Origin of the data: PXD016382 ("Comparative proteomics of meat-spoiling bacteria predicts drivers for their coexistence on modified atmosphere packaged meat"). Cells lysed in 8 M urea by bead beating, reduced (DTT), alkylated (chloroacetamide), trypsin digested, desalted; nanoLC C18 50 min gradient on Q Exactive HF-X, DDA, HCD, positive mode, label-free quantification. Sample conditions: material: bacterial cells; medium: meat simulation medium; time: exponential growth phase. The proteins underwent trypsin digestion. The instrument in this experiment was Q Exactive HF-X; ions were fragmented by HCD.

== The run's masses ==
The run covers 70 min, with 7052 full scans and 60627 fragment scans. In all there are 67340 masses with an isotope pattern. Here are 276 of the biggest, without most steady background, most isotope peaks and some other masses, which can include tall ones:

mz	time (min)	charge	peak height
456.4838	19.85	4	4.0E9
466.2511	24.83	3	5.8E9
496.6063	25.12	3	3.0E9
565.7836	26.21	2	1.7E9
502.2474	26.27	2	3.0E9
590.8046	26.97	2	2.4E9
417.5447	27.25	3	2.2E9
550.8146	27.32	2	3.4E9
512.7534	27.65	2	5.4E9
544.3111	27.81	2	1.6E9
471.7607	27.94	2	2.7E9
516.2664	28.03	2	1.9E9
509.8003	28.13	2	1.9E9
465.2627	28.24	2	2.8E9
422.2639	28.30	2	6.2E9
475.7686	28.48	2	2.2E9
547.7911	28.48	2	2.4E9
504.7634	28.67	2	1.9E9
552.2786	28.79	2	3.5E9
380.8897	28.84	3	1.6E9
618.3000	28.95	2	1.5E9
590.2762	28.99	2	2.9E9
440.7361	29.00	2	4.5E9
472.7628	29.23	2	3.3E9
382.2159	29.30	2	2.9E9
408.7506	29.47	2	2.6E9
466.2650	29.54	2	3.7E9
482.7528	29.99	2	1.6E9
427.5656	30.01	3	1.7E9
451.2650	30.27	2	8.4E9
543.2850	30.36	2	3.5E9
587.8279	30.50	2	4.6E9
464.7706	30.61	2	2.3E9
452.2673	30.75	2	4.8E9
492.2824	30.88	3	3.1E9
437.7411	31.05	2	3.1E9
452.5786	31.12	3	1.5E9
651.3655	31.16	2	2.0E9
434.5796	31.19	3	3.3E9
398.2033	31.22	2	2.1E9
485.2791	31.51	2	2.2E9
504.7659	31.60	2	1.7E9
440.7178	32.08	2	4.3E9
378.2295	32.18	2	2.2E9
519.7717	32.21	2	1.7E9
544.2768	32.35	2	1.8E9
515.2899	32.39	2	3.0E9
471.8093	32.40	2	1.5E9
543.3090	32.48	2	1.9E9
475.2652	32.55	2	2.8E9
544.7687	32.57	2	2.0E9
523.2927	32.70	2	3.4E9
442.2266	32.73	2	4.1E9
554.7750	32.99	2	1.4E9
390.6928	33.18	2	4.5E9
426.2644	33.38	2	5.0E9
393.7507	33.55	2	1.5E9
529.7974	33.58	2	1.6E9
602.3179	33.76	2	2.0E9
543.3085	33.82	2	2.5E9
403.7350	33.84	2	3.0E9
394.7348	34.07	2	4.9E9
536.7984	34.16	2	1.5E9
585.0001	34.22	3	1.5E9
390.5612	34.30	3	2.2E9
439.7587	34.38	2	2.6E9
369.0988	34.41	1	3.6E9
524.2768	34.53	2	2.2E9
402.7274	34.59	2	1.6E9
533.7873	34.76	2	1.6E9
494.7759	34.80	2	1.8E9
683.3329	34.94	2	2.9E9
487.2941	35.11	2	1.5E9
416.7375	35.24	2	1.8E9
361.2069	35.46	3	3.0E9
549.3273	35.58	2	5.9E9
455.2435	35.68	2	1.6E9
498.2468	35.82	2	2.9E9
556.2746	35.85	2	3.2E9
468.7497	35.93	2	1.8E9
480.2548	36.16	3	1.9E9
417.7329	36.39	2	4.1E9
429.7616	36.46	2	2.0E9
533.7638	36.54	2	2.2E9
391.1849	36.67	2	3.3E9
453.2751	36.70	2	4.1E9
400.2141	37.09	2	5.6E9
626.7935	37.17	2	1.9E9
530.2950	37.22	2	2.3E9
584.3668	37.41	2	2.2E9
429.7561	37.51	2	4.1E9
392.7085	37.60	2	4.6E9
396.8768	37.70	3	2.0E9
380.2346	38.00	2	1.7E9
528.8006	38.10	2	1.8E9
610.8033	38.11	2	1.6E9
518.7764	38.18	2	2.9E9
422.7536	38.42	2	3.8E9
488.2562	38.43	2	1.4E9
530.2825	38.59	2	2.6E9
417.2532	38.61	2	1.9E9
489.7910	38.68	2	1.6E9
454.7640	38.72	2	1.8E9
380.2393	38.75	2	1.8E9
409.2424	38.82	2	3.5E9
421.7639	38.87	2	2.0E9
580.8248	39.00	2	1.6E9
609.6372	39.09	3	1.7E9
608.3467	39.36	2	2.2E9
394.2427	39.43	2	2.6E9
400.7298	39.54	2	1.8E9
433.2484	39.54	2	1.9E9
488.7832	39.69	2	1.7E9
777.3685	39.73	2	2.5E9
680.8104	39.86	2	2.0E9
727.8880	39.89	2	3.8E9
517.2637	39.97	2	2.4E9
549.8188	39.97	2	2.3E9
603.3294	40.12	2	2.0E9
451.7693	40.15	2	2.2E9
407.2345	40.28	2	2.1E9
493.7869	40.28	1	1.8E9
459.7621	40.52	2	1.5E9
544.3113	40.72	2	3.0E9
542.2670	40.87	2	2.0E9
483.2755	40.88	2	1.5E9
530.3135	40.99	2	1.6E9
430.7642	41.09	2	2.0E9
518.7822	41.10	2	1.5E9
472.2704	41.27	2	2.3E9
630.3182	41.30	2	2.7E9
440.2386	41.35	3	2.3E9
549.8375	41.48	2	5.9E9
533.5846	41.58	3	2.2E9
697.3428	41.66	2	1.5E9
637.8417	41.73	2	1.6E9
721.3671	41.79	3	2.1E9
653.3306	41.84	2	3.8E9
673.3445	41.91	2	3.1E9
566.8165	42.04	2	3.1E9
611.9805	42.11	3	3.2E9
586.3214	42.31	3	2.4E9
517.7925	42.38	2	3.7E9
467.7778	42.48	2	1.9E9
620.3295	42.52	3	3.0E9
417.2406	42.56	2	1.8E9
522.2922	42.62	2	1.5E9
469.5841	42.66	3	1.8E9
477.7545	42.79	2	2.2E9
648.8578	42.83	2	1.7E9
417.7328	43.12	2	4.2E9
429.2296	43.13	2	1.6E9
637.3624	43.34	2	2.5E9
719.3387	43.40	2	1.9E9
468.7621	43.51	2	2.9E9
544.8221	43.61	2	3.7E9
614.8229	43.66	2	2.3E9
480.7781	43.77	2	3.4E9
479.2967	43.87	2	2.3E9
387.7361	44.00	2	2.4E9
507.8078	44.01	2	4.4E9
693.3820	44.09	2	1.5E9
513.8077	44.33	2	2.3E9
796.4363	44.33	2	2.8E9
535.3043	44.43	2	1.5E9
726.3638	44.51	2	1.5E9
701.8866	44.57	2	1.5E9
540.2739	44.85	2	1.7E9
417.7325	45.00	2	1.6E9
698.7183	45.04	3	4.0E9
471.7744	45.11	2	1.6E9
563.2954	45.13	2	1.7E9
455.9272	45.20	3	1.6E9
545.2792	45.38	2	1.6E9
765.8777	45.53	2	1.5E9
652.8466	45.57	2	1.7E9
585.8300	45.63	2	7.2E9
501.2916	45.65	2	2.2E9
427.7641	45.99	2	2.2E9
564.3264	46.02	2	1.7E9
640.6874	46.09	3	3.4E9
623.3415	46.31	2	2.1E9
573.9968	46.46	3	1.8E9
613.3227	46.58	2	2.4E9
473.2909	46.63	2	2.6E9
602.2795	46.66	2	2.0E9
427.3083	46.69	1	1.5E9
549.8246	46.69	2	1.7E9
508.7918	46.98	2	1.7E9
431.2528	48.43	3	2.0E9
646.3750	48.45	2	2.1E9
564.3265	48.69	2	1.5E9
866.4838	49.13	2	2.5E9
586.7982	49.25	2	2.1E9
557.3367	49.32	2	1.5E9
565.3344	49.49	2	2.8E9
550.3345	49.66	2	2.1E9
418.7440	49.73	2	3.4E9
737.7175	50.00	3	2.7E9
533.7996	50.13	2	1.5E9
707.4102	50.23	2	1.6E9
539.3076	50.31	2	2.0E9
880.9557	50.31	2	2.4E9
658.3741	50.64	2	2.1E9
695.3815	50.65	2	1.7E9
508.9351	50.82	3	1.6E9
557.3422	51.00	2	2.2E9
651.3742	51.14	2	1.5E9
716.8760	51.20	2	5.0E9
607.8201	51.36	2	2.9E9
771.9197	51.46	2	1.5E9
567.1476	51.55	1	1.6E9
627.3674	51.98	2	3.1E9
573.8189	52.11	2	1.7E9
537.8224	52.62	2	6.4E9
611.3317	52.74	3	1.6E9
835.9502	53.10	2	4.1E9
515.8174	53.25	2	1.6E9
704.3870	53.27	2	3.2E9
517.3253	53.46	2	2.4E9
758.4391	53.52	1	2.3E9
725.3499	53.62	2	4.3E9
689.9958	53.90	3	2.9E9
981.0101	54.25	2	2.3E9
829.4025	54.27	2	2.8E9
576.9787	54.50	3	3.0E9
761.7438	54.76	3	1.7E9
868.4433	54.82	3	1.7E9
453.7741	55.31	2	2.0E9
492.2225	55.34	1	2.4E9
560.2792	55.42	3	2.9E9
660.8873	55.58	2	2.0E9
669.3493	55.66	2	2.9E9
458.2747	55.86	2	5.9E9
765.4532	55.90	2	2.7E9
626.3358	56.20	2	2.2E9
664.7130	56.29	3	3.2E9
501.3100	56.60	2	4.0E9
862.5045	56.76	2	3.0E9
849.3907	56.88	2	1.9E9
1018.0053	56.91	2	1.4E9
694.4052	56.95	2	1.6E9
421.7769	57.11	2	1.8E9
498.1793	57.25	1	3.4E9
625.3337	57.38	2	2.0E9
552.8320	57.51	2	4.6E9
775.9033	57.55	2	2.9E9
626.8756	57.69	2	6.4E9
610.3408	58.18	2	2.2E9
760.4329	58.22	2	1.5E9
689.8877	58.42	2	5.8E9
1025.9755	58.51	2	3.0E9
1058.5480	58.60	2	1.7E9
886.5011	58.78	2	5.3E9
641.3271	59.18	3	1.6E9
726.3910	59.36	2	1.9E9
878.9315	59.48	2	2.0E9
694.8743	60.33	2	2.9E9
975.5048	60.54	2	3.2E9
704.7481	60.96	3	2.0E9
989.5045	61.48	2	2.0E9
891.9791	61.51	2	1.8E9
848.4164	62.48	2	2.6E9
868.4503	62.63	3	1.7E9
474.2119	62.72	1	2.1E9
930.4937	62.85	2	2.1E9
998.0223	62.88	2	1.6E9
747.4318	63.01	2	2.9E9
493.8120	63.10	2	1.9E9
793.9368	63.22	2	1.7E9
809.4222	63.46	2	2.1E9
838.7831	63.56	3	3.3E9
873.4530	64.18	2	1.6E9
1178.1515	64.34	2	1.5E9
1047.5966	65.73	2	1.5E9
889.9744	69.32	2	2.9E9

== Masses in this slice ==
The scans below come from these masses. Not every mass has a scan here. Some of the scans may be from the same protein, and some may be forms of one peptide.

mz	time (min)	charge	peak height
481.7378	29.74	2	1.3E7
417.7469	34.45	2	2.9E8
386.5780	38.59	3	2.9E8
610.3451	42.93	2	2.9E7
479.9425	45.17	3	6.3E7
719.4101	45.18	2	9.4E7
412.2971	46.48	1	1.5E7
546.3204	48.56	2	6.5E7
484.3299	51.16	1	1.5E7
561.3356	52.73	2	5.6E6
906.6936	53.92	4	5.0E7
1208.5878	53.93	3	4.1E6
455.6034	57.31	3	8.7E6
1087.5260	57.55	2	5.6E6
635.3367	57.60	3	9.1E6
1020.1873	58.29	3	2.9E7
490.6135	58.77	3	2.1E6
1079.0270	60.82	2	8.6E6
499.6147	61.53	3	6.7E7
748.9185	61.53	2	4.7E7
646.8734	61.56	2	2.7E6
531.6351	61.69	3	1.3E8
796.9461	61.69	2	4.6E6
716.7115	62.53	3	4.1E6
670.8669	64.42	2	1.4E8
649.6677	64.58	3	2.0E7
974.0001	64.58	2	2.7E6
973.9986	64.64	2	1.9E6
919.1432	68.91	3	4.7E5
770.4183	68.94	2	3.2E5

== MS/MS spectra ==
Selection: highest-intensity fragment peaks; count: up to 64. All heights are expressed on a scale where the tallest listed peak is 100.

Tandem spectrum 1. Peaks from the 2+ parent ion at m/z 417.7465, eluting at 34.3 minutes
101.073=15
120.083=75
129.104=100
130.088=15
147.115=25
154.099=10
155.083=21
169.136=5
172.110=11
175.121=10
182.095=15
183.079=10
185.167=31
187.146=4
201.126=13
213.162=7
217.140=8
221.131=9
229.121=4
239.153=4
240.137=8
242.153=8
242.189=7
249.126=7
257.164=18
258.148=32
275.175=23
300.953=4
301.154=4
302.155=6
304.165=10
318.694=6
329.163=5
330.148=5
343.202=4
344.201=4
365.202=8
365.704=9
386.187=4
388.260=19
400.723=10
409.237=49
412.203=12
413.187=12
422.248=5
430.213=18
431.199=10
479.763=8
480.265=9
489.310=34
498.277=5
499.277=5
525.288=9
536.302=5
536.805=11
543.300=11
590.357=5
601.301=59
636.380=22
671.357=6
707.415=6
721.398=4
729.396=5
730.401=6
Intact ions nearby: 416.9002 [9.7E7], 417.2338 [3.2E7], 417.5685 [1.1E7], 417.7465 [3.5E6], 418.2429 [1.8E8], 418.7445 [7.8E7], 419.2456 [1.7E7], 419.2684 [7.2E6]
Fragment matches: 147.115 y1 +K | 590.357 y6 | 721.398 y7 +M | 344.201 b3 +IMV | 130.088 y1-NH3 | 217.140 a2
Candidate sequences:
* IMVTSVGK: high, 90%
From: DNA-directed RNA polymerase subunit beta' (rpoC, A0AB35G0Q7)

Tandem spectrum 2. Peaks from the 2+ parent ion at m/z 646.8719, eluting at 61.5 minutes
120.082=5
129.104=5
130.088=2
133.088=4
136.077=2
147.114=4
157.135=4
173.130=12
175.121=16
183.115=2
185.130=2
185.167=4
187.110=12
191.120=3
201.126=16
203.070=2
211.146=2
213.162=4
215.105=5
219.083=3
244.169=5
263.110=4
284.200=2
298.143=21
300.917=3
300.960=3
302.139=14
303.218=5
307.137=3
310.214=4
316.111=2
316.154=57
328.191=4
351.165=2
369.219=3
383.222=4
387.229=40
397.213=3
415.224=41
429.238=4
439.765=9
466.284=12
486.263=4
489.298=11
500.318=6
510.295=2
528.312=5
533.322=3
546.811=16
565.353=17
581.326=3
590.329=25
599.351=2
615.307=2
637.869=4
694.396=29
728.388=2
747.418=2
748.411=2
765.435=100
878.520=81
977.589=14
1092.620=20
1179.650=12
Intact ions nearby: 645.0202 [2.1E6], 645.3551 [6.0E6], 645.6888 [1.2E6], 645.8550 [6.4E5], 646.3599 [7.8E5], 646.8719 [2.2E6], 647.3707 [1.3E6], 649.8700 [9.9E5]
Fragment matches: 175.121 y1 +R | 303.218 y2 +K | 466.284 y3 +Y | 565.353 y4 +V | 694.396 y5 +E | 765.435 y6 +A | 383.222 y6^2 | 878.520 y7 +I | 439.765 y7^2 | 977.589 y8 +V | 489.298 y8^2 | 1092.620 y9 +D | 546.811 y9^2 | 1179.650 y10 +S | 590.329 y10^2 | 201.126 b2 +LS | 316.154 b3 +D | 415.224 b4 +V | 528.312 b5 +I | 599.351 b6 +A | 728.388 b7 +E | 747.418 y6-H2O | 748.411 y6-NH3 | 183.115 b2-H2O | 298.143 b3-H2O | 397.213 b4-H2O | 510.295 b5-H2O | 173.130 a2 | 387.229 a4 | 500.318 a5 | 637.869 precursor-H2O^2 | 157.135 internal-IA-CO | 185.130 internal-IA | 185.167 internal-VI-CO | 187.110 internal-DV-CO | 203.070 internal-SD | 213.162 internal-VI | 215.105 internal-DV | 284.200 internal-VIA | 302.139 internal-SDV | 328.191 internal-DVI | 136.077 Y immonium
Candidate sequences:
* LSDVIAEVYKR: very high, 99%
From: DNA-directed RNA polymerase subunit beta' (rpoC, A0AB35G0Q7)

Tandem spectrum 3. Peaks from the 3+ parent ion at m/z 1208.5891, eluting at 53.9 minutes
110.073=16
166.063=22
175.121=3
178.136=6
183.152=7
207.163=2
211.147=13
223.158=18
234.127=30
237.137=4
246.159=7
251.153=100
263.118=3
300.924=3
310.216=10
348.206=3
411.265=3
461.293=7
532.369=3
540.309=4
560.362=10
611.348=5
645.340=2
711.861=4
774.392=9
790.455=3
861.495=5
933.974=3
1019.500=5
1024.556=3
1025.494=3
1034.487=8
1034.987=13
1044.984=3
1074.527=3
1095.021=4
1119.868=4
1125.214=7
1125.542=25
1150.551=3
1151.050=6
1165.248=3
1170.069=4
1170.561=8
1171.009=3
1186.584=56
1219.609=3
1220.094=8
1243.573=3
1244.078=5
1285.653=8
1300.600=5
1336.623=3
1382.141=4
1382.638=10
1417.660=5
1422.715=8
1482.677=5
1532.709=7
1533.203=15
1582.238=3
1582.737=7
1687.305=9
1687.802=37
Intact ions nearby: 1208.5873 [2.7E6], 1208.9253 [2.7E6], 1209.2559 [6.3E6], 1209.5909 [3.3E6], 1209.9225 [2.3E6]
Fragment matches: 175.121 y1 +R | 246.159 y2 +A | 645.340 y6 | 1186.584 y11 | 1285.653 y12 +V | 1422.715 y13 +H | 711.861 y13^2 | 1019.500 y19^2 | 1150.551 y21^2 +FD | 1243.573 y23^2 +AD | 1300.600 y24^2 +N | 1382.141 y25^2 +Y | 1417.660 y26^2 +A | 1532.709 y28^2 +TE | 1582.238 y29^2 +V | 1687.305 y31^2 +PL | 1125.214 y31^3 | 251.153 b2 +LH | 348.206 b3 +P | 461.293 b4 +L | 560.362 b5 +V | 790.455 b7 +TE | 861.495 b8 +A | 1024.556 b9 +Y | 1044.984 b19^2 | 223.158 a2 | 532.369 a5 | 183.152 internal-PL-CO | 211.147 internal-PL | 237.137 internal-HV | 310.216 internal-PLV | 411.265 internal-PLVT | 540.309 internal-PLVTE | 611.348 internal-PLVTEA | 110.073 H immonium | 1125.542 y31^3 iso1 | 1151.050 y21^2 iso1 | 1244.078 y23^2 iso1 | 1382.638 y25^2 iso1 | 1533.203 y28^2 iso1 | 1582.737 y29^2 iso1
Candidate sequences:
* LHPLVTEAYNADFDGDQMAIHVPLSDEAQAEAR: very high, 99%
From: DNA-directed RNA polymerase subunit beta' (rpoC, A0AB35G0Q7)

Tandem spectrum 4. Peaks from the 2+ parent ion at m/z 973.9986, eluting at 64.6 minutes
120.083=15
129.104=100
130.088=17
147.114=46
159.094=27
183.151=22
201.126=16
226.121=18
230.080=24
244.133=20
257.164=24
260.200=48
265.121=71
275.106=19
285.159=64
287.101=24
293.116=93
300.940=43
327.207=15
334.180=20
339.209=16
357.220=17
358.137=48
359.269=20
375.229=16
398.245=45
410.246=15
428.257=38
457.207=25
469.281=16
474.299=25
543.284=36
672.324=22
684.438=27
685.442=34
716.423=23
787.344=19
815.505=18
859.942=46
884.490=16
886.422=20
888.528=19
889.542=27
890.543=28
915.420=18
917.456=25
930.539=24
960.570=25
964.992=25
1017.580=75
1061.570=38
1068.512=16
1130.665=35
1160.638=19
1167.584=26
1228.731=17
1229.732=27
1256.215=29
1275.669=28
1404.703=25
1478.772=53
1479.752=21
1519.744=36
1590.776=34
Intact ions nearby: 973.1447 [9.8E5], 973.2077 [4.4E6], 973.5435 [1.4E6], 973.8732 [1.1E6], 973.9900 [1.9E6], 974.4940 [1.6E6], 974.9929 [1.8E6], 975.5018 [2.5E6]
Fragment matches: 147.114 y1 +K | 260.200 y2 +I | 359.269 y3 +V | 474.299 y4 +D | 716.423 y6 +LE | 815.505 y7 +V | 1061.570 y9 +MD | 1160.638 y10 +V | 1275.669 y11 +D | 1404.703 y12 +E | 1519.744 y13 +D | 1590.776 y14 +A | 859.942 y15^2 +K | 917.456 y16^2 +D | 357.220 b3 +IDK | 428.257 b4 +A | 543.284 b5 +D | 672.324 b6 +E | 886.422 b8 +DV | 129.104 y1-H2O | 130.088 y1-NH3 | 339.209 b3-H2O | 410.246 b4-H2O | 201.126 a2 | 964.992 precursor-H2O^2
Candidate sequences:
* IDKADEDVMDVLEDVIK: very high, 99%
From: DNA-directed RNA polymerase subunit beta' (rpoC, A0AB35G0Q7)

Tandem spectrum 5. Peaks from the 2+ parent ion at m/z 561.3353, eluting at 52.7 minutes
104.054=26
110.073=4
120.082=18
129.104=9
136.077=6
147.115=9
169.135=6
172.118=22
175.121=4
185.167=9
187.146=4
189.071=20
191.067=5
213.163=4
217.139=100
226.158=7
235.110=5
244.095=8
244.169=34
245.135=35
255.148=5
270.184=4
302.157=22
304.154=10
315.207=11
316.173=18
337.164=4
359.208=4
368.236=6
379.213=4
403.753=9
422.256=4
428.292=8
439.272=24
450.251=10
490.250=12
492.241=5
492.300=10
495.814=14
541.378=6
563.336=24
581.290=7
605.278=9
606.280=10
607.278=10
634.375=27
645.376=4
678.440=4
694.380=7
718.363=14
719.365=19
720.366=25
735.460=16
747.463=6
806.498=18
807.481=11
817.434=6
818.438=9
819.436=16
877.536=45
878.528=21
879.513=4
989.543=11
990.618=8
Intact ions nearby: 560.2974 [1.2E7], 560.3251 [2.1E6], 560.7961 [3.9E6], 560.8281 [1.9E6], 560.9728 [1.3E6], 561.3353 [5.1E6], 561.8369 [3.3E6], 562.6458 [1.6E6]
Fragment matches: 147.115 y1 +K | 244.169 y2 +P | 315.207 y3 +A | 428.292 y4 +L | 541.378 y5 +I | 678.440 y6 +H | 735.460 y7 +G | 368.236 y7^2 | 806.498 y8 +A | 403.753 y8^2 | 877.536 y9 +A | 439.272 y9^2 | 990.618 y10 +L | 495.814 y10^2 | 245.135 b2 +ML | 316.173 b3 +A | 581.290 b6 +AGH | 694.380 b7 +I | 129.104 y1-H2O | 226.158 y2-H2O | 217.139 a2 | 337.164 internal-AAGH | 379.213 internal-AGHI | 104.054 M immonium | 110.073 H immonium
Candidate sequences:
* MLAAGHILAPK: very high, 99%
From: DNA-directed RNA polymerase subunit beta' (rpoC, A0AB35G0Q7)

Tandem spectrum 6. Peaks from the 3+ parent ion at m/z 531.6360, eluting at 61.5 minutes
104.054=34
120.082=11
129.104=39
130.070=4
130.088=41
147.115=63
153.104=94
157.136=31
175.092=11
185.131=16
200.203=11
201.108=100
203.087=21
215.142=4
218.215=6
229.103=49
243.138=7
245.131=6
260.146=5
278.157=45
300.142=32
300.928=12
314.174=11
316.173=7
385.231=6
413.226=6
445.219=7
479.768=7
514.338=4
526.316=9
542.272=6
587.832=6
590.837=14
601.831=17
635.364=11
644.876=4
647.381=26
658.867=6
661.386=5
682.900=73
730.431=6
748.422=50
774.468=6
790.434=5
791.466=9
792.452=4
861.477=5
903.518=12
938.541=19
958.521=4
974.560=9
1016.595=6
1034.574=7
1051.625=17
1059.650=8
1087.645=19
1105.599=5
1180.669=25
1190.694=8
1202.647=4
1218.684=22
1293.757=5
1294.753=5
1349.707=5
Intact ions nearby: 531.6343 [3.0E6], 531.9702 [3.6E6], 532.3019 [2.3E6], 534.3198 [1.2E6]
Fragment matches: 147.115 y1 +K | 278.157 y2 +M | 635.364 y5 +PFI | 791.466 y6 +R | 938.541 y7 +F | 1051.625 y8 +L | 526.316 y8^2 | 1180.669 y9 +E | 590.837 y9^2 | 1293.757 y10 +I | 647.381 y10^2 | 682.900 y11^2 +A | 748.422 y12^2 +M | 229.103 b2 +PM | 300.142 b3 +A | 413.226 b4 +I | 542.272 b5 +E | 958.521 b8 +LFR | 479.768 b8^2 | 1202.647 b10 +PF | 601.831 b10^2 | 129.104 y1-H2O | 130.088 y1-NH3 | 260.146 y2-H2O | 201.108 a2 | 385.231 a4 | 157.136 internal-AI-CO | 175.092 internal-MA-CO | 185.131 internal-AI | 203.087 internal-MA | 215.142 internal-IE-CO | 243.138 internal-IE | 245.131 internal-PF | 314.174 internal-AIE | 316.173 internal-MAI | 445.219 internal-MAIE | 104.054 M immonium | 120.082 F immonium | 1294.753 y10 iso1
Candidate sequences:
* PMAIELFRPFIMK: very high, 99%
From: DNA-directed RNA polymerase subunit beta' (rpoC, A0AB35G0Q7)

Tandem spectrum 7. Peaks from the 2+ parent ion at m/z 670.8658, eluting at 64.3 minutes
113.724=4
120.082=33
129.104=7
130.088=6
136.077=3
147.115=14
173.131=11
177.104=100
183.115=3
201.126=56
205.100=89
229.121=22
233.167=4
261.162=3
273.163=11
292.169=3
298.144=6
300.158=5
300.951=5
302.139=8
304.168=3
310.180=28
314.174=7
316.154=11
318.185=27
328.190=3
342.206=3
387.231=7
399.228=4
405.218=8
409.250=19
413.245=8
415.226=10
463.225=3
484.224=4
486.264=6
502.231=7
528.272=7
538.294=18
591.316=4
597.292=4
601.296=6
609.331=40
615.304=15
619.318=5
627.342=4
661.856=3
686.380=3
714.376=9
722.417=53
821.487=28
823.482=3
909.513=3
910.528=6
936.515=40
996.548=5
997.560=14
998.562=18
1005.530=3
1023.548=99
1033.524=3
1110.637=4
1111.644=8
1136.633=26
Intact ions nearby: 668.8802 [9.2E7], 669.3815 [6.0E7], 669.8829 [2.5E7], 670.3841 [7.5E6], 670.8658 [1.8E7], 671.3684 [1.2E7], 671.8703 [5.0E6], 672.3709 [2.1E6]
Fragment matches: 147.115 y1 +K | 310.180 y2 +Y | 409.250 y3 +V | 538.294 y4 +E | 609.331 y5 +A | 722.417 y6 +I | 821.487 y7 +V | 936.515 y8 +D | 1023.548 y9 +S | 1136.633 y10 +L | 205.100 b2 +GF | 318.185 b3 +L | 405.218 b4 +S | 619.318 b6 +DV | 129.104 y1-H2O | 130.088 y1-NH3 | 292.169 y2-H2O | 591.316 y5-H2O | 1005.530 y9-H2O | 502.231 b5-H2O | 177.104 a2 | 661.856 precursor-H2O^2 | 173.131 internal-LS-CO | 183.115 internal-LS-H2O | 201.126 internal-LS | 229.121 internal-EV | 233.167 internal-FL-CO | 261.162 internal-FL | 298.144 internal-LSD-H2O | 300.158 internal-AEV | 302.139 internal-SDV | 314.174 internal-IAE | 316.154 internal-LSD | 328.190 internal-DVI | 399.228 internal-DVIA | 413.245 internal-VIAE | 415.226 internal-LSDV | 463.225 internal-FLSD | 120.082 F immonium | 136.077 Y immonium
Candidate sequences:
* GFLSDVIAEVYK: very high, 99%
From: DNA-directed RNA polymerase subunit beta' (rpoC, A0AB35G0Q7)

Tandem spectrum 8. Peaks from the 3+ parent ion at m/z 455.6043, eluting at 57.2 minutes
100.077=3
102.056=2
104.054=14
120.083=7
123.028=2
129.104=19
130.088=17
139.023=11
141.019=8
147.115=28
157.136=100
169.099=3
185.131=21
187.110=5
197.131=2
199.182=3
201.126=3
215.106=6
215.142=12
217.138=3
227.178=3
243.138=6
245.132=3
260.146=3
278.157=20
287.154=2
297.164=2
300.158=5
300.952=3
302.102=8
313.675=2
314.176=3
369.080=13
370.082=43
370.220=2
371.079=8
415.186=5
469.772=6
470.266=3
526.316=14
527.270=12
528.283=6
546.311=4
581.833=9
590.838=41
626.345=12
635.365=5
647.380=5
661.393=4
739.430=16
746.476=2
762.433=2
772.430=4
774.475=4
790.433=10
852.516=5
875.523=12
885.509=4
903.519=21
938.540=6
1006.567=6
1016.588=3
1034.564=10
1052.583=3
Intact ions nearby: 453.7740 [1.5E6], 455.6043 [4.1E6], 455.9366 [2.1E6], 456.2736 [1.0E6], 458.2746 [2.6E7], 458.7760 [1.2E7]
Against scan 6, this peptide measures about 228.10 Da lighter. The peaks in common include that scan's y1, y2, y5, y7, y8^2, y9^2 and y10^2. Moved by the same mass: scan 6's b4 to 185.131 (b2 here), b5 to 314.176 (b3 here).
Fragment matches: 147.115 y1 +K | 278.157 y2 +M | 635.365 y5 +PFI | 938.540 y7 +FR | 469.772 y7^2 | 526.316 y8^2 +L | 590.838 y9^2 +E | 647.380 y10^2 +I | 185.131 b2 +AI | 314.176 b3 +E | 129.104 y1-H2O | 130.088 y1-NH3 | 260.146 y2-H2O | 581.833 y9-H2O^2 | 157.136 a2 | 215.142 internal-IE-CO | 217.138 internal-PF-CO | 243.138 internal-IE | 245.132 internal-PF | 546.311 internal-ELFR | 102.056 E immonium | 104.054 M immonium | 120.083 F immonium
Candidate sequences:
* AIELFRPFIMK: very high, 99%
From: DNA-directed RNA polymerase subunit beta' (rpoC, A0AB35G0Q7)

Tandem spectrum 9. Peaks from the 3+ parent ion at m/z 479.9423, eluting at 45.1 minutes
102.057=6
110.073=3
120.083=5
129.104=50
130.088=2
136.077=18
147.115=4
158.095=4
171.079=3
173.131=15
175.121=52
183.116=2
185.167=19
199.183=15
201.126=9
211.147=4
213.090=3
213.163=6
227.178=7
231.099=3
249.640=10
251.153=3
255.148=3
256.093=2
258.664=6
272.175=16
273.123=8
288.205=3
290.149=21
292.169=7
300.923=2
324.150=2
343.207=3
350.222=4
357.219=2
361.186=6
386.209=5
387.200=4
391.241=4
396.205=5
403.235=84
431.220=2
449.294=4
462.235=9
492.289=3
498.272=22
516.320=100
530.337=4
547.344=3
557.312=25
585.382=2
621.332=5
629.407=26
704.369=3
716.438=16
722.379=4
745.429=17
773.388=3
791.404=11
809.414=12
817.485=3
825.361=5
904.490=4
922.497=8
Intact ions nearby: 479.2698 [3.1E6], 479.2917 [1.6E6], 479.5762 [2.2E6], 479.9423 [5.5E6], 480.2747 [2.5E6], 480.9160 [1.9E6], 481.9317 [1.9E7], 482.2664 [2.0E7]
Fragment matches: 175.121 y1 +R | 290.149 y2 +D | 403.235 y3 +L | 516.320 y4 +L | 258.664 y4^2 | 629.407 y5 +L | 716.438 y6 +S | 817.485 y7 +T | 292.169 b2 +YK | 391.241 b3 +V | 492.289 b4 +T | 621.332 b5 +E | 722.379 b6 +T | 809.414 b7 +S | 922.497 b8 +L | 158.095 y1-NH3 | 273.123 y2-NH3 | 386.209 y3-NH3 | 704.369 b6-H2O | 791.404 b7-H2O | 396.205 b7-H2O^2 | 904.490 b8-H2O | 173.131 internal-VT-CO | 183.116 internal-VT-H2O | 199.183 internal-LL-CO | 201.126 internal-VT | 213.090 internal-TE-H2O | 227.178 internal-LL | 231.099 internal-TE | 431.220 internal-VTET | 102.057 E immonium | 136.077 Y immonium
Candidate sequences:
* YKVTETSLLLDR: high, 95%
* KYVTETSLLLDR: very low, 5%
From: DNA-directed RNA polymerase subunit beta' (rpoC, A0AB35G0Q7)

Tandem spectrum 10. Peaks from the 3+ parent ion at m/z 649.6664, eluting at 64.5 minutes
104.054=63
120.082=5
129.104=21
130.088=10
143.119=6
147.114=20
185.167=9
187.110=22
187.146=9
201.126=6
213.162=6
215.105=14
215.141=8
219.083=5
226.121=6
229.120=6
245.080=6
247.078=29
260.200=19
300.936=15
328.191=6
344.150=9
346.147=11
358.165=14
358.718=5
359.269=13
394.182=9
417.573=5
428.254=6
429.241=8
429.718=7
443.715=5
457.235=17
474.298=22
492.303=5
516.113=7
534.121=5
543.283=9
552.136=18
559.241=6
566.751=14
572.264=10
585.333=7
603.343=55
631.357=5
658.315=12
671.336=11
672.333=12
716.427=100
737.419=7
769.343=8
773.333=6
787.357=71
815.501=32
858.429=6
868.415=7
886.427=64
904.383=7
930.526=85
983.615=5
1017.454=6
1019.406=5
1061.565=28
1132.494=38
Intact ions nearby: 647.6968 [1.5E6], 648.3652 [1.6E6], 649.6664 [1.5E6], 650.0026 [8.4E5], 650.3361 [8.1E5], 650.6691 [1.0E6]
Same neutral mass as scan 4, in a different charge state and at about the same time. Shared peaks include scan 4's b8, y1, y2, y3, y4, y6, y7 and y9.
Fragment matches: 147.114 y1 +K | 260.200 y2 +I | 359.269 y3 +V | 474.298 y4 +D | 603.343 y5 +E | 716.427 y6 +L | 358.718 y6^2 | 815.501 y7 +V | 930.526 y8 +D | 1061.565 y9 +M | 229.120 b2 +ID | 428.254 b4 +KA | 543.283 b5 +D | 672.333 b6 +E | 787.357 b7 +D | 394.182 b7^2 | 886.427 b8 +V | 443.715 b8^2 | 1132.494 b10 +MD | 566.751 b10^2 | 129.104 y1-H2O | 130.088 y1-NH3 | 585.333 y5-H2O | 769.343 b7-H2O | 868.415 b8-H2O | 201.126 a2 | 858.429 a8 | 185.167 internal-VL-CO | 187.110 internal-DV-CO | 213.162 internal-VL | 215.105 internal-DV | 219.083 internal-MD-CO | 245.080 internal-DE | 247.078 internal-MD | 328.191 internal-DVL | 344.150 internal-EDV | 346.147 internal-DVM | 358.165 internal-LED | 457.235 internal-DVLE | 104.054 M immonium
Candidate sequences:
* IDKADEDVMDVLEDVIK: very high, 99%
From: DNA-directed RNA polymerase subunit beta' (rpoC, A0AB35G0Q7)

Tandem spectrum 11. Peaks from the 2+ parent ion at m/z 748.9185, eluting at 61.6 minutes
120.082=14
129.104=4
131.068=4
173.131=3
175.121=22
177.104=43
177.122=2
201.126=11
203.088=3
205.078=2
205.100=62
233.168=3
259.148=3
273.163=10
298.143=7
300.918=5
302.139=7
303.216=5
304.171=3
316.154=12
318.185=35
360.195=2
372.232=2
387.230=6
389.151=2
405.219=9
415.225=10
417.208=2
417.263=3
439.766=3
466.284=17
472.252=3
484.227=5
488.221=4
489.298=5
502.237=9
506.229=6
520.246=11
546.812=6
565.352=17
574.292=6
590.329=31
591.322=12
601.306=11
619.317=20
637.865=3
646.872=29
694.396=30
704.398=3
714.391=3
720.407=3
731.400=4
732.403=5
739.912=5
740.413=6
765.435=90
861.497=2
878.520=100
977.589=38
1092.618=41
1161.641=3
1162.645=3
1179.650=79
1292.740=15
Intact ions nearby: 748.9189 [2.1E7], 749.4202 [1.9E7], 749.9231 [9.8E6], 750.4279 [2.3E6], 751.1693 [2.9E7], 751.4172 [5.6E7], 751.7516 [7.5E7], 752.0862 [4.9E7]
Against scan 7, the neutral mass is about 156.11 Da heavier. The peaks in common include that scan's b2, b3, b4 and b6. Shifted by that mass: scan 7's y1 to 303.216 (y2 here), y2 to 466.284 (y3 here), y3 to 565.352 (y4 here), y4 to 694.396 (y5 here), y5 to 765.435 (y6 here).
Fragment matches: 175.121 y1 +R | 303.216 y2 +K | 466.284 y3 +Y | 565.352 y4 +V | 694.396 y5 +E | 765.435 y6 +A | 878.520 y7 +I | 439.766 y7^2 | 977.589 y8 +V | 489.298 y8^2 | 1092.618 y9 +D | 546.812 y9^2 | 1179.650 y10 +S | 590.329 y10^2 | 1292.740 y11 +L | 646.872 y11^2 | 720.407 y12^2 +F | 205.100 b2 +GF | 318.185 b3 +L | 405.219 b4 +S | 520.246 b5 +D | 619.317 b6 +V | 732.403 b7 +I | 861.497 y7-NH3 | 1161.641 y10-H2O | 637.865 y11-H2O^2 | 502.237 b5-H2O | 601.306 b6-H2O | 714.391 b7-H2O | 177.104 a2 | 591.322 a6 | 739.912 precursor-H2O^2 | 173.131 internal-LS-CO | 201.126 internal-LS | 298.143 internal-LSD-H2O | 302.139 internal-SDV | 316.154 internal-LSD | 415.225 internal-LSDV | 120.082 F immonium | 740.413 precursor-H2O^2 iso1 | 1162.645 y10-H2O iso1
Candidate sequences:
* GFLSDVIAEVYKR: very high, 99%
From: DNA-directed RNA polymerase subunit beta' (rpoC, A0AB35G0Q7)

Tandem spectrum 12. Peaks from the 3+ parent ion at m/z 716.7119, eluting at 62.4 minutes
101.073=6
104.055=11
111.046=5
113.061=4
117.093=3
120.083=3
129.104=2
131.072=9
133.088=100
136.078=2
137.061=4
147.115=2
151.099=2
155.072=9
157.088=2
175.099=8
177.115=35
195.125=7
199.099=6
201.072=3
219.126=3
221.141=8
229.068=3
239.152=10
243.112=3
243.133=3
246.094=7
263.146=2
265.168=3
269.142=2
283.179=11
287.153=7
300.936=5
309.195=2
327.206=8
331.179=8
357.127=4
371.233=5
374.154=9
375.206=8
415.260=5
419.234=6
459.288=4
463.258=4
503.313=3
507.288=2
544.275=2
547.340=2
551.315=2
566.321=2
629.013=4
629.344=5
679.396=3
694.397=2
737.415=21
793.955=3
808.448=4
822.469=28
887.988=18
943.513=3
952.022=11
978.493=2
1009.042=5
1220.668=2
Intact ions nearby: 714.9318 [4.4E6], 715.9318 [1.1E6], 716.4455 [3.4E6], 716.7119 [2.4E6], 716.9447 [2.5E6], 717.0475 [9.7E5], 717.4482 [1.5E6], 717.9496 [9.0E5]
Fragment matches: 263.146 y2 +PF | 566.321 y4 +FR | 679.396 y5 +L | 808.448 y6 +E | 1220.668 y10 | 737.415 y12^2 +PR | 793.955 y13^2 +L | 822.469 y14^2 +G | 887.988 y15^2 +M | 952.022 y16^2 +Q | 1009.042 y17^2 +N | 246.094 b2 +MN | 374.154 b3 +Q | 943.513 y16-NH3^2 | 229.068 b2-NH3 | 357.127 b3-NH3 | 101.073 Q immonium | 104.055 M immonium | 120.083 F immonium
Candidate sequences:
* MNQMGLPRPMAIELFRPF: very high, 99%
From: DNA-directed RNA polymerase subunit beta' (rpoC, A0AB35G0Q7)

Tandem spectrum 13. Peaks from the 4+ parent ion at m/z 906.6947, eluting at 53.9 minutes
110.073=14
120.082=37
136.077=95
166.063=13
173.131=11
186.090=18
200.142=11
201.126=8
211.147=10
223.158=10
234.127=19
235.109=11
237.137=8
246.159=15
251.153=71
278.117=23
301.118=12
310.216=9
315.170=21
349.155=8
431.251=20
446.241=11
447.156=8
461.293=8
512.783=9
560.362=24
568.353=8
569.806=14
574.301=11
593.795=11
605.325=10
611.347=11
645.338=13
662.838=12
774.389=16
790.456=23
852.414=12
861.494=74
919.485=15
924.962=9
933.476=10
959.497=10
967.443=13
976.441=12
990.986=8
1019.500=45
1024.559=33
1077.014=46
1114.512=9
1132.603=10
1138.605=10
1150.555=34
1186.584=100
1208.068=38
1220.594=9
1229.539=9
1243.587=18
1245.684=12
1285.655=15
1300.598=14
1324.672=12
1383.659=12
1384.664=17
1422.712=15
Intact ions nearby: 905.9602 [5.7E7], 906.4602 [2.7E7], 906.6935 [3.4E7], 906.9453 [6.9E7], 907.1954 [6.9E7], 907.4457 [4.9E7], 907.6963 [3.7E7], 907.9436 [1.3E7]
Same neutral mass as scan 3, at another charge and at about the same time. Recurring here: scan 3's y6, y11, y12, y13, y19^2, y21^2, y23^2 and y24^2.
Fragment matches: 246.159 y2 +AR | 446.241 y4 +AE | 574.301 y5 +Q | 645.338 y6 +A | 774.389 y7 +E | 976.441 y9 +SD | 1186.584 y11 +PL | 593.795 y11^2 | 1285.655 y12 +V | 1422.712 y13 +H | 933.476 y17^2 | 990.986 y18^2 +D | 1019.500 y19^2 +G | 1077.014 y20^2 +D | 1150.555 y21^2 +F | 1208.068 y22^2 +D | 1243.587 y23^2 +A | 1300.598 y24^2 +N | 251.153 b2 +LH | 461.293 b4 +PL | 560.362 b5 +V | 790.456 b7 +TE | 861.494 b8 +A | 431.251 b8^2 | 1024.559 b9 +Y | 512.783 b9^2 | 1138.605 b10 +N | 569.806 b10^2 | 605.325 b11^2 +A | 1324.672 b12 +D | 662.838 b12^2 | 924.962 y17-NH3^2 | 223.158 a2 | 173.131 internal-VT-CO | 186.090 internal-NA | 201.126 internal-VT | 211.147 internal-PL | 235.109 internal-AY | 237.137 internal-HV | 278.117 internal-YN | 301.118 internal-NAD | 310.216 internal-PLV | 349.155 internal-AYN | 611.347 internal-PLVTEA | 110.073 H immonium | 120.082 F immonium | 136.077 Y immonium
Candidate sequences:
* LHPLVTEAYNADFDGDQMAIHVPLSDEAQAEAR: very high, 99%
From: DNA-directed RNA polymerase subunit beta' (rpoC, A0AB35G0Q7)
Probably co-isolated: LAGGVAVINVGAATETELK [z=2] - 568.353 b7 | 919.485 y9 | 1132.603 y11 | 1245.684 y12

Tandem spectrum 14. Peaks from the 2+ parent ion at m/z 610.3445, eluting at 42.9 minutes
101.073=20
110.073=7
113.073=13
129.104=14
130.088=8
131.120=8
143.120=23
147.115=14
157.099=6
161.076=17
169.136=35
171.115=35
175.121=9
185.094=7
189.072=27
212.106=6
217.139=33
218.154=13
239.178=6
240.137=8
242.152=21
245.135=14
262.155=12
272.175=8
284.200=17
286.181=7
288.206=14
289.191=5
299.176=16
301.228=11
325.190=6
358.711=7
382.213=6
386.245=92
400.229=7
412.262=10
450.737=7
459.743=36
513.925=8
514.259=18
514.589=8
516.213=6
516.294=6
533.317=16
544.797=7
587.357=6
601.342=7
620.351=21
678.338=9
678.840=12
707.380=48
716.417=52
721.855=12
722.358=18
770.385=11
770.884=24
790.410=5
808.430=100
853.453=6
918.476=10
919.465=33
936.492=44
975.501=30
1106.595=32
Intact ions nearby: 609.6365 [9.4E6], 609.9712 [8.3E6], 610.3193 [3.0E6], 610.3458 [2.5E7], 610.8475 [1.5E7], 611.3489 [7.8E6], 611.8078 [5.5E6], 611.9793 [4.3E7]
Fragment matches: 147.115 y1 +K | 218.154 y2 +A | 289.191 y3 +A | 386.245 y4 +P | 533.317 y5 +F | 620.351 y6 +S | 707.380 y7 +S | 808.430 y8 +T | 936.492 y9 +Q | 1106.595 y11 +GI | 171.115 b2 +IG | 284.200 b3 +I | 412.262 b4 +Q | 129.104 y1-H2O | 130.088 y1-NH3 | 516.294 y5-NH3 | 790.410 y8-H2O | 918.476 y9-H2O | 919.465 y9-NH3 | 459.743 y9-H2O^2 | 544.797 y11-H2O^2 | 143.120 a2 | 601.342 precursor-H2O^2 | 240.137 internal-PAA | 242.152 internal-IQ | 299.176 internal-GIQ | 101.073 Q immonium
Candidate sequences:
* IGIQTSSFPAAK: very high, 99%
From: DNA-directed RNA polymerase subunit beta' (rpoC, A0AB35G0Q7)

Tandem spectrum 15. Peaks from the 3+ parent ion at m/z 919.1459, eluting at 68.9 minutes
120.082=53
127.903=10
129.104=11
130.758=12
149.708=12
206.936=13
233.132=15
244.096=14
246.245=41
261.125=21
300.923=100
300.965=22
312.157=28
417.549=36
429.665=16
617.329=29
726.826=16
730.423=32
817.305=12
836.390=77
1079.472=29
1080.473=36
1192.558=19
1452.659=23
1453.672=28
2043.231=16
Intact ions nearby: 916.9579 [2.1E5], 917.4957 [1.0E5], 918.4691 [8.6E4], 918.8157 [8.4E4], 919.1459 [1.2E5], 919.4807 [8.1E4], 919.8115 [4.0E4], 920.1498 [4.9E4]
Fragment matches: 836.390 y7 | 1079.472 y9 +NE | 1192.558 y10 +I | 1452.659 y12 +PY | 726.826 y12^2 | 617.329 b5 | 730.423 b6 +I | 129.104 y1-H2O | 312.157 internal-PVD | 120.082 F immonium | 1080.473 y9 iso1 | 1453.672 y12 iso1
Candidate sequences:
* LIFNEILPVDFPYINEPSEDNFK as its M+2 isotope: high, 90%
From: DNA-directed RNA polymerase subunit beta' (rpoC, A0AB35G0Q7)

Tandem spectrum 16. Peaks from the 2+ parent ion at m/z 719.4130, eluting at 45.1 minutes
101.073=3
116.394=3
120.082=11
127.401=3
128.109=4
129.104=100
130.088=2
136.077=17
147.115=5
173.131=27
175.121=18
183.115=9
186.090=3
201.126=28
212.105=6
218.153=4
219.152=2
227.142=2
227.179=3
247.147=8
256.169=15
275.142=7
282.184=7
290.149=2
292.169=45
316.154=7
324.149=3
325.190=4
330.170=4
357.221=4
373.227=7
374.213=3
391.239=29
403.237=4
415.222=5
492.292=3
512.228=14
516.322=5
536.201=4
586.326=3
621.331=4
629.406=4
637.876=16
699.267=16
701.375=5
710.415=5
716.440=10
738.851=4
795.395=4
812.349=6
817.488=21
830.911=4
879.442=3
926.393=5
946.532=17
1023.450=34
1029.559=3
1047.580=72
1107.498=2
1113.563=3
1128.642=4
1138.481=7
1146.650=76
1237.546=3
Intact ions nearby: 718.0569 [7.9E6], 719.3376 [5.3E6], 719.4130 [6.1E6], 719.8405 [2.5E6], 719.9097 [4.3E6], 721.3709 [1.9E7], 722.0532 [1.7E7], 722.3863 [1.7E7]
The same neutral mass as scan 9, at another charge and at about the same time. Recurring here: that scan's b5, y1, y2, y3, y4, y5, y6 and y7.
Fragment matches: 175.121 y1 +R | 290.149 y2 +D | 403.237 y3 +L | 516.322 y4 +L | 629.406 y5 +L | 716.440 y6 +S | 817.488 y7 +T | 946.532 y8 +E | 1047.580 y9 +T | 1146.650 y10 +V | 637.876 y11^2 +K | 292.169 b2 +YK | 391.239 b3 +V | 492.292 b4 +T | 621.331 b5 +E | 1128.642 y10-H2O | 275.142 b2-NH3 | 373.227 b3-H2O | 374.213 b3-NH3 | 173.131 internal-VT-CO | 183.115 internal-VT-H2O | 201.126 internal-VT | 227.179 internal-LL | 330.170 internal-VTE | 136.077 Y immonium
Candidate sequences:
* YKVTETSLLLDR: very high, 99%
From: DNA-directed RNA polymerase subunit beta' (rpoC, A0AB35G0Q7)

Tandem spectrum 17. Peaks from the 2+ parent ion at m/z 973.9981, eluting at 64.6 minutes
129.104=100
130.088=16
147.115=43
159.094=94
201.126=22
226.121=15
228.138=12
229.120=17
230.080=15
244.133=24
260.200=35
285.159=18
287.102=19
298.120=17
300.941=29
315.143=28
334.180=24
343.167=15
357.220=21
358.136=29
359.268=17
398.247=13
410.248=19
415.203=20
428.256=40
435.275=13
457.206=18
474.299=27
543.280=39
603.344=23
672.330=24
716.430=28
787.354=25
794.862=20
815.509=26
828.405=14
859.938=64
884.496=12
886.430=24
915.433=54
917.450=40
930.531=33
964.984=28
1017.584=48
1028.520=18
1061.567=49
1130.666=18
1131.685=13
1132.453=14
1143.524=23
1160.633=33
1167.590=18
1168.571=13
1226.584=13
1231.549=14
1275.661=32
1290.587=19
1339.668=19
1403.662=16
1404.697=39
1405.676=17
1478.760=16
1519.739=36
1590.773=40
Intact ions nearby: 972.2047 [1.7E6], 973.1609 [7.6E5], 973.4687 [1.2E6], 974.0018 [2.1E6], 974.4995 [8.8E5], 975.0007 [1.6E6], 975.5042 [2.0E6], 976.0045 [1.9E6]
Same precursor as scan 4 and at about the same time. The peaks in common include scan 4's y9, y10, y11, y12, y13, y14, y15^2 and y16^2.
Fragment matches: 147.115 y1 +K | 260.200 y2 +I | 359.268 y3 +V | 474.299 y4 +D | 603.344 y5 +E | 716.430 y6 +L | 815.509 y7 +V | 930.531 y8 +D | 1061.567 y9 +M | 1160.633 y10 +V | 1275.661 y11 +D | 1404.697 y12 +E | 1519.739 y13 +D | 1590.773 y14 +A | 859.938 y15^2 +K | 917.450 y16^2 +D | 229.120 b2 +ID | 357.220 b3 +K | 428.256 b4 +A | 543.280 b5 +D | 672.330 b6 +E | 787.354 b7 +D | 886.430 b8 +V | 1231.549 b11 +MDV | 794.862 b14^2 +LED | 129.104 y1-H2O | 130.088 y1-NH3 | 410.248 b4-H2O | 201.126 a2 | 964.984 precursor-H2O^2 | 244.133 internal-DK
Candidate sequences:
* IDKADEDVMDVLEDVIK: very high, 99%
From: DNA-directed RNA polymerase subunit beta' (rpoC, A0AB35G0Q7)

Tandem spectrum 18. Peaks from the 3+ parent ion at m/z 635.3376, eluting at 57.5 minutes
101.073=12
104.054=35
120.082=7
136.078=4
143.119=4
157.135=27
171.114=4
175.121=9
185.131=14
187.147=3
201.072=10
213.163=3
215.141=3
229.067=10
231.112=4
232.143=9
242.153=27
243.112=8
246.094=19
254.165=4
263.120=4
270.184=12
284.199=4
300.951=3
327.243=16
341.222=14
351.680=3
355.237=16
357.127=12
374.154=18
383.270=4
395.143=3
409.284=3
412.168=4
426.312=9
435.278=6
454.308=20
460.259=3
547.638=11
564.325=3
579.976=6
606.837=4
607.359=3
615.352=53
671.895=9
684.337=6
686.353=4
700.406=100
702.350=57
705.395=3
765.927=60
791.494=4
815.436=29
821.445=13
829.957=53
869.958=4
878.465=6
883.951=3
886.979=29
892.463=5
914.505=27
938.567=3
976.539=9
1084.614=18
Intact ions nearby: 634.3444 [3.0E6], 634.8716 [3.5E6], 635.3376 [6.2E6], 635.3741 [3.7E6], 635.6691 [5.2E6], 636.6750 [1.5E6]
Relative to scan 12, this peptide measures about 244.12 Da lighter. The peaks in common include scan 12's b2 and b3. Moved by the same mass, divided by the ion's charge: scan 12's y5 to 435.278 (y3 here), y6 to 564.325 (y4 here), y10 to 976.539 (y8 here), y12^2 to 615.352 (y10^2 here), y13^2 to 671.895 (y11^2 here).
Fragment matches: 175.121 y1 +R | 435.278 y3 +LF | 564.325 y4 +E | 976.539 y8 | 615.352 y10^2 +PR | 671.895 y11^2 +L | 700.406 y12^2 +G | 765.927 y13^2 +M | 829.957 y14^2 +Q | 886.979 y15^2 +N | 246.094 b2 +MN | 374.154 b3 +Q | 606.837 y10-NH3^2 | 821.445 y14-NH3^2 | 878.465 y15-NH3^2 | 229.067 b2-NH3 | 357.127 b3-NH3 | 143.119 internal-GL-CO | 157.135 internal-AI-CO | 171.114 internal-GL | 185.131 internal-AI | 243.112 internal-NQ | 254.165 internal-PR | 101.073 Q immonium | 104.054 M immonium | 120.082 F immonium
Candidate sequences:
* MNQMGLPRPMAIELFR: very high, 99%
From: DNA-directed RNA polymerase subunit beta' (rpoC, A0AB35G0Q7)

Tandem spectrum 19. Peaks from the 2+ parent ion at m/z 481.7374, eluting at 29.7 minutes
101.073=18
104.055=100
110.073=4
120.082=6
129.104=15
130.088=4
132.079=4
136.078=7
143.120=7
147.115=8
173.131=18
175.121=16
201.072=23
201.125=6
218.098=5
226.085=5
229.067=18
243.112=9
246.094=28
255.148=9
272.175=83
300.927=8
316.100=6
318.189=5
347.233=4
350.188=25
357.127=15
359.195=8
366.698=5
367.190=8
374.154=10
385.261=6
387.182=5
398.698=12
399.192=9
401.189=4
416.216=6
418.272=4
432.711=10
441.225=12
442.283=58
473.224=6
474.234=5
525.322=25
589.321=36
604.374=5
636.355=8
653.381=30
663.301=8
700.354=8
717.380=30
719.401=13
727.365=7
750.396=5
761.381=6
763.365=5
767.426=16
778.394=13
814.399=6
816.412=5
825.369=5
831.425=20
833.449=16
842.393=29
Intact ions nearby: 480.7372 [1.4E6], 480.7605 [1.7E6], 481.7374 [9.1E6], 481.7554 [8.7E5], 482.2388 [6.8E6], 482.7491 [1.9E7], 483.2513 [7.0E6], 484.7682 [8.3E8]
Against scan 18, the neutral mass is about 941.53 Da lighter. Shared peaks include scan 18's b2, b3 and y1. Shifted by that mass, divided by the ion's charge: scan 18's y14^2 to 359.195 (y6^2 here), y15^2 to 416.216 (y7^2 here).
Fragment matches: 175.121 y1 +R | 272.175 y2 +P | 385.261 y3 +L | 442.283 y4 +G | 589.321 y5 +M[Oxidation] | 717.380 y6 +Q | 359.195 y6^2 | 831.425 y7 +N | 416.216 y7^2 | 246.094 b2 +MN | 374.154 b3 +Q | 255.148 y2-NH3 | 525.322 y5-CH4SO | 653.381 y6-CH4SO | 700.354 y6-NH3 | 767.426 y7-CH4SO | 814.399 y7-NH3 | 229.067 b2-NH3 | 357.127 b3-NH3 | 218.098 a2 | 473.224 precursor-NH3^2 | 243.112 internal-NQ | 101.073 Q immonium | 104.055 M immonium
Candidate sequences:
* MNQM[Oxidation]GLPR: very high, 99%
From: DNA-directed RNA polymerase subunit beta' (rpoC, A0AB35G0Q7)

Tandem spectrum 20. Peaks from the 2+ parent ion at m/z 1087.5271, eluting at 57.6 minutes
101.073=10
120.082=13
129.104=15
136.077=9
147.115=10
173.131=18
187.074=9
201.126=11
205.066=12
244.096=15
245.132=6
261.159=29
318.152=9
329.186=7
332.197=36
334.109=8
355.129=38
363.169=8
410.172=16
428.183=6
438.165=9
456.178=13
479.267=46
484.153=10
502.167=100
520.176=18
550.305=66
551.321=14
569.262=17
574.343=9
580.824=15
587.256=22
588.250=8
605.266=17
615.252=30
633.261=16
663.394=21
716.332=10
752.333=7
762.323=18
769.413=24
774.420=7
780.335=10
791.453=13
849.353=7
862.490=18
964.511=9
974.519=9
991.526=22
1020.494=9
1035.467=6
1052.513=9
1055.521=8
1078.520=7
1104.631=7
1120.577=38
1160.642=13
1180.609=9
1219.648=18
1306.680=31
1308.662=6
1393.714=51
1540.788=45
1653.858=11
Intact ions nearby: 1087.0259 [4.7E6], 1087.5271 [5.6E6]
Fragment matches: 147.115 y1 +K | 261.159 y2 +N | 332.197 y3 +A | 479.267 y4 +F | 550.305 y5 +A | 663.394 y6 +I | 791.453 y7 +Q | 862.490 y8 +A | 991.526 y9 +E | 1120.577 y10 +E | 1219.648 y11 +V | 1306.680 y12 +S | 1393.714 y13 +S | 1540.788 y14 +F | 1653.858 y15 +I | 187.074 b2 +EG | 520.176 b5 +EGM[Oxidation] | 633.261 b6 +I | 780.335 b7 +F | 129.104 y1-H2O | 774.420 y7-NH3 | 355.129 b4-H2O | 456.178 b5-CH4SO | 502.167 b5-H2O | 569.262 b6-CH4SO | 615.252 b6-H2O | 716.332 b7-CH4SO | 762.323 b7-H2O | 849.353 b8-H2O | 1035.467 b10-H2O | 605.266 a6 | 752.333 a7 | 1078.520 precursor-NH3^2 | 205.066 internal-GM[Oxidation] | 244.096 internal-GEG | 318.152 internal-GM[Oxidation]I | 334.109 internal-EGM[Oxidation] | 101.073 Q immonium | 120.082 F immonium
Candidate sequences:
* EGEGM[Oxidation]IFSSVEEAQIAFANK as its M+1 isotope: very high, 99%
From: DNA-directed RNA polymerase subunit beta' (rpoC, A0AB35G0Q7)

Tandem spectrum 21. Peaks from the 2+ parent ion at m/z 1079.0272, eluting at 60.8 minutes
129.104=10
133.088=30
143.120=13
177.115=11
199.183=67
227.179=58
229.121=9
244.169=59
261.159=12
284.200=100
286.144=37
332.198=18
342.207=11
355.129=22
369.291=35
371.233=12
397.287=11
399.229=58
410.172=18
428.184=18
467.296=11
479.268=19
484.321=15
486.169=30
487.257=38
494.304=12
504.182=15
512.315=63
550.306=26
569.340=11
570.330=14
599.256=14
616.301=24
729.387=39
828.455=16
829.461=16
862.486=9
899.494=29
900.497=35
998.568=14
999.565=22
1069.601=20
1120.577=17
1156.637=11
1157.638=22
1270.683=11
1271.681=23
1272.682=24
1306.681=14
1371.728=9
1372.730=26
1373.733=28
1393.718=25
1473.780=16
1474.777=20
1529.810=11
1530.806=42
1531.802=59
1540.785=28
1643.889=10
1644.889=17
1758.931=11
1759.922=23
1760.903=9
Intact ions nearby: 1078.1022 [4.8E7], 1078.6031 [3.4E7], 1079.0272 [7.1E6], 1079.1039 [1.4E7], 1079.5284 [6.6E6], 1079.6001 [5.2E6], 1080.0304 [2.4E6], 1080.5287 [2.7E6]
Fragment matches: 261.159 y2 +NK | 332.198 y3 +A | 479.268 y4 +F | 550.306 y5 +A | 862.486 y8 +AQI | 1120.577 y10 +EE | 1306.681 y12 +SV | 1393.718 y13 +S | 1540.785 y14 +F | 504.182 b5 | 129.104 y1-H2O | 355.129 b4-H2O | 486.169 b5-H2O | 599.256 b6-H2O
Candidate sequences:
* EGEGMIFSSVEEAQIAFANK: very high, 99%
From: DNA-directed RNA polymerase subunit beta' (rpoC, A0AB35G0Q7)
Probably co-isolated: IIGIDLGTTNSAVAVLEGGEPK [z=2] - 227.179 b2 | 244.169 y2 | 284.200 b3 | 397.287 b4 | 487.257 y5 | 512.315 b5 | 616.301 y6 | 729.387 y7 | 828.455 y8 | 899.494 y9 | 998.568 b10 | 1069.601 y11 | 1156.637 b12 | 1270.683 y13 | 1371.728 y14 | 1529.810 y16

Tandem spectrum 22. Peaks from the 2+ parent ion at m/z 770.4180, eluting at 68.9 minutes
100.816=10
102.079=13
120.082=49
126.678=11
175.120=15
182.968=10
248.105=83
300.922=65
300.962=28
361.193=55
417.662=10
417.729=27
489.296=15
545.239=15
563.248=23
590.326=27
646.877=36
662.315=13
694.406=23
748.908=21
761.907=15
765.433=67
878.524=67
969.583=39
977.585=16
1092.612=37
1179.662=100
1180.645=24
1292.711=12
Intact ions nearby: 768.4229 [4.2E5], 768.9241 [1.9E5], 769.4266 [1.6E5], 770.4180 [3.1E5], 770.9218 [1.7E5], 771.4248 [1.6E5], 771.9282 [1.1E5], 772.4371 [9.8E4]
Compared with scan 11, this peptide measures about 43.00 Da heavier. Recurring here: scan 11's y1, y6, y7, y8, y8^2, y9, y10^2 and y11^2. Moved by the same mass: scan 11's b2 to 248.105, b3 to 361.193, b5 to 563.248, b6 to 662.315.
Fragment matches: 175.120 y1 +R | 765.433 y6 | 878.524 y7 +I | 977.585 y8 +V | 489.296 y8^2 | 1092.612 y9 +D | 590.326 y10^2 +S | 646.877 y11^2 +L | 248.105 b2 +[Carbamyl]-GF | 361.193 b3 +L | 563.248 b5 +SD | 662.315 b6 +V | 545.239 b5-H2O | 761.907 precursor-NH3^2 | 120.082 F immonium
Candidate sequences:
* [Carbamyl]-GFLSDVIAEVYKR: high, 85%
From: DNA-directed RNA polymerase subunit beta' (rpoC, A0AB35G0Q7)

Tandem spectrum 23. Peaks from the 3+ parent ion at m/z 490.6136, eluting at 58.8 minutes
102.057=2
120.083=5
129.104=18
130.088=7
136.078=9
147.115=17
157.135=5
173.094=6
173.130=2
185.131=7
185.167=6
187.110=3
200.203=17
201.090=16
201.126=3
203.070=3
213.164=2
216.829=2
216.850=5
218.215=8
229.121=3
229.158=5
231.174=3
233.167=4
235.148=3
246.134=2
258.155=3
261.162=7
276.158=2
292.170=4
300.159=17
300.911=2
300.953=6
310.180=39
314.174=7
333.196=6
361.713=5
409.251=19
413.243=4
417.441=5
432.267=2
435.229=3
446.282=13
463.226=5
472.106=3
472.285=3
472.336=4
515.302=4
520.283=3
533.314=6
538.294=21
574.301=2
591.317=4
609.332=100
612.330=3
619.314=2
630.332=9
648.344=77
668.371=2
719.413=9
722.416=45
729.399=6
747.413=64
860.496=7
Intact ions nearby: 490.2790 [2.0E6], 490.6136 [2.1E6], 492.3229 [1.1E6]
Fragment matches: 147.115 y1 +K | 310.180 y2 +Y | 409.251 y3 +V | 538.294 y4 +E | 609.332 y5 +A | 722.416 y6 +I | 361.713 y6^2 | 333.196 b3 +KGF | 446.282 b4 +L | 533.314 b5 +S | 648.344 b6 +D | 747.413 b7 +V | 860.496 b8 +I | 129.104 y1-H2O | 130.088 y1-NH3 | 292.170 y2-H2O | 520.283 y4-H2O | 591.317 y5-H2O | 515.302 b5-H2O | 258.155 b5-H2O^2 | 630.332 b6-H2O | 729.399 b7-H2O | 719.413 a7 | 157.135 internal-IA-CO | 173.094 internal-AE-CO | 173.130 internal-LS-CO | 185.131 internal-IA | 185.167 internal-VI-CO | 201.090 internal-AE | 201.126 internal-LS | 203.070 internal-SD | 213.164 internal-VI | 229.121 internal-EV | 233.167 internal-FL-CO | 261.162 internal-FL | 300.159 internal-AEV | 314.174 internal-IAE | 413.243 internal-VIAE | 463.226 internal-FLSD | 102.057 E immonium | 120.083 F immonium | 136.078 Y immonium
Candidate sequences:
* KGFLSDVIAEVYK as its M+1 isotope: very high, 99%
From: DNA-directed RNA polymerase subunit beta' (rpoC, A0AB35G0Q7)

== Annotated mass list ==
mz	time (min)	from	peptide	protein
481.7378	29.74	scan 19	MNQM[Oxidation]GLPR	rpoC
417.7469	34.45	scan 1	IMVTSVGK	rpoC
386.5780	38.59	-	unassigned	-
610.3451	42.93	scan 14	IGIQTSSFPAAK	rpoC
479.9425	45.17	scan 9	YKVTETSLLLDR	rpoC
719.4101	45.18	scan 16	YKVTETSLLLDR	rpoC
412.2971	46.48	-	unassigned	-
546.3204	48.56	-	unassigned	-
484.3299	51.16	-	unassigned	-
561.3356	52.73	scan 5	MLAAGHILAPK	rpoC
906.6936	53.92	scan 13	LHPLVTEAYNADFDGDQMAIHVPLSDEAQAEAR	rpoC
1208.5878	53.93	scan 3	LHPLVTEAYNADFDGDQMAIHVPLSDEAQAEAR	rpoC
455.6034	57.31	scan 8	AIELFRPFIMK	rpoC
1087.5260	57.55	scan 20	EGEGM[Oxidation]IFSSVEEAQIAFANK as its M+1 isotope	rpoC
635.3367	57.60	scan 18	MNQMGLPRPMAIELFR	rpoC
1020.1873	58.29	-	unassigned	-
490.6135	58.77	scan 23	KGFLSDVIAEVYK as its M+1 isotope	rpoC
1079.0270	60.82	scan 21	EGEGMIFSSVEEAQIAFANK	rpoC
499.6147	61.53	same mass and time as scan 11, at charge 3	GFLSDVIAEVYKR	rpoC
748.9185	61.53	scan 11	GFLSDVIAEVYKR	rpoC
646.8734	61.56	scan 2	LSDVIAEVYKR	rpoC
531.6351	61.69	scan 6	PMAIELFRPFIMK	rpoC
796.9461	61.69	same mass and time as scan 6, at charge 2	PMAIELFRPFIMK	rpoC
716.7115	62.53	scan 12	MNQMGLPRPMAIELFRPF	rpoC
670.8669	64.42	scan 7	GFLSDVIAEVYK	rpoC
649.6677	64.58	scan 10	IDKADEDVMDVLEDVIK	rpoC
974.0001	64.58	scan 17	IDKADEDVMDVLEDVIK	rpoC
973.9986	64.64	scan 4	IDKADEDVMDVLEDVIK	rpoC
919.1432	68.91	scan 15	LIFNEILPVDFPYINEPSEDNFK as its M+2 isotope	rpoC
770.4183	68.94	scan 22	[Carbamyl]-GFLSDVIAEVYKR	rpoC

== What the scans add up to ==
- Scans 1, 2, 3, 4, 5, 6, 7, 8, 9, 10, 11, 12, 13, 14, 15, 16, 17, 18, 19, 20, 21, 22 and 23: 17 peptides of DNA-directed RNA polymerase subunit beta' (rpoC, A0AB35G0Q7). These scans cover residues 353-373, 391-407, 439-471, 474-484, 511-530, 538-549, 559-589 and 618-643 of its 1220 residues.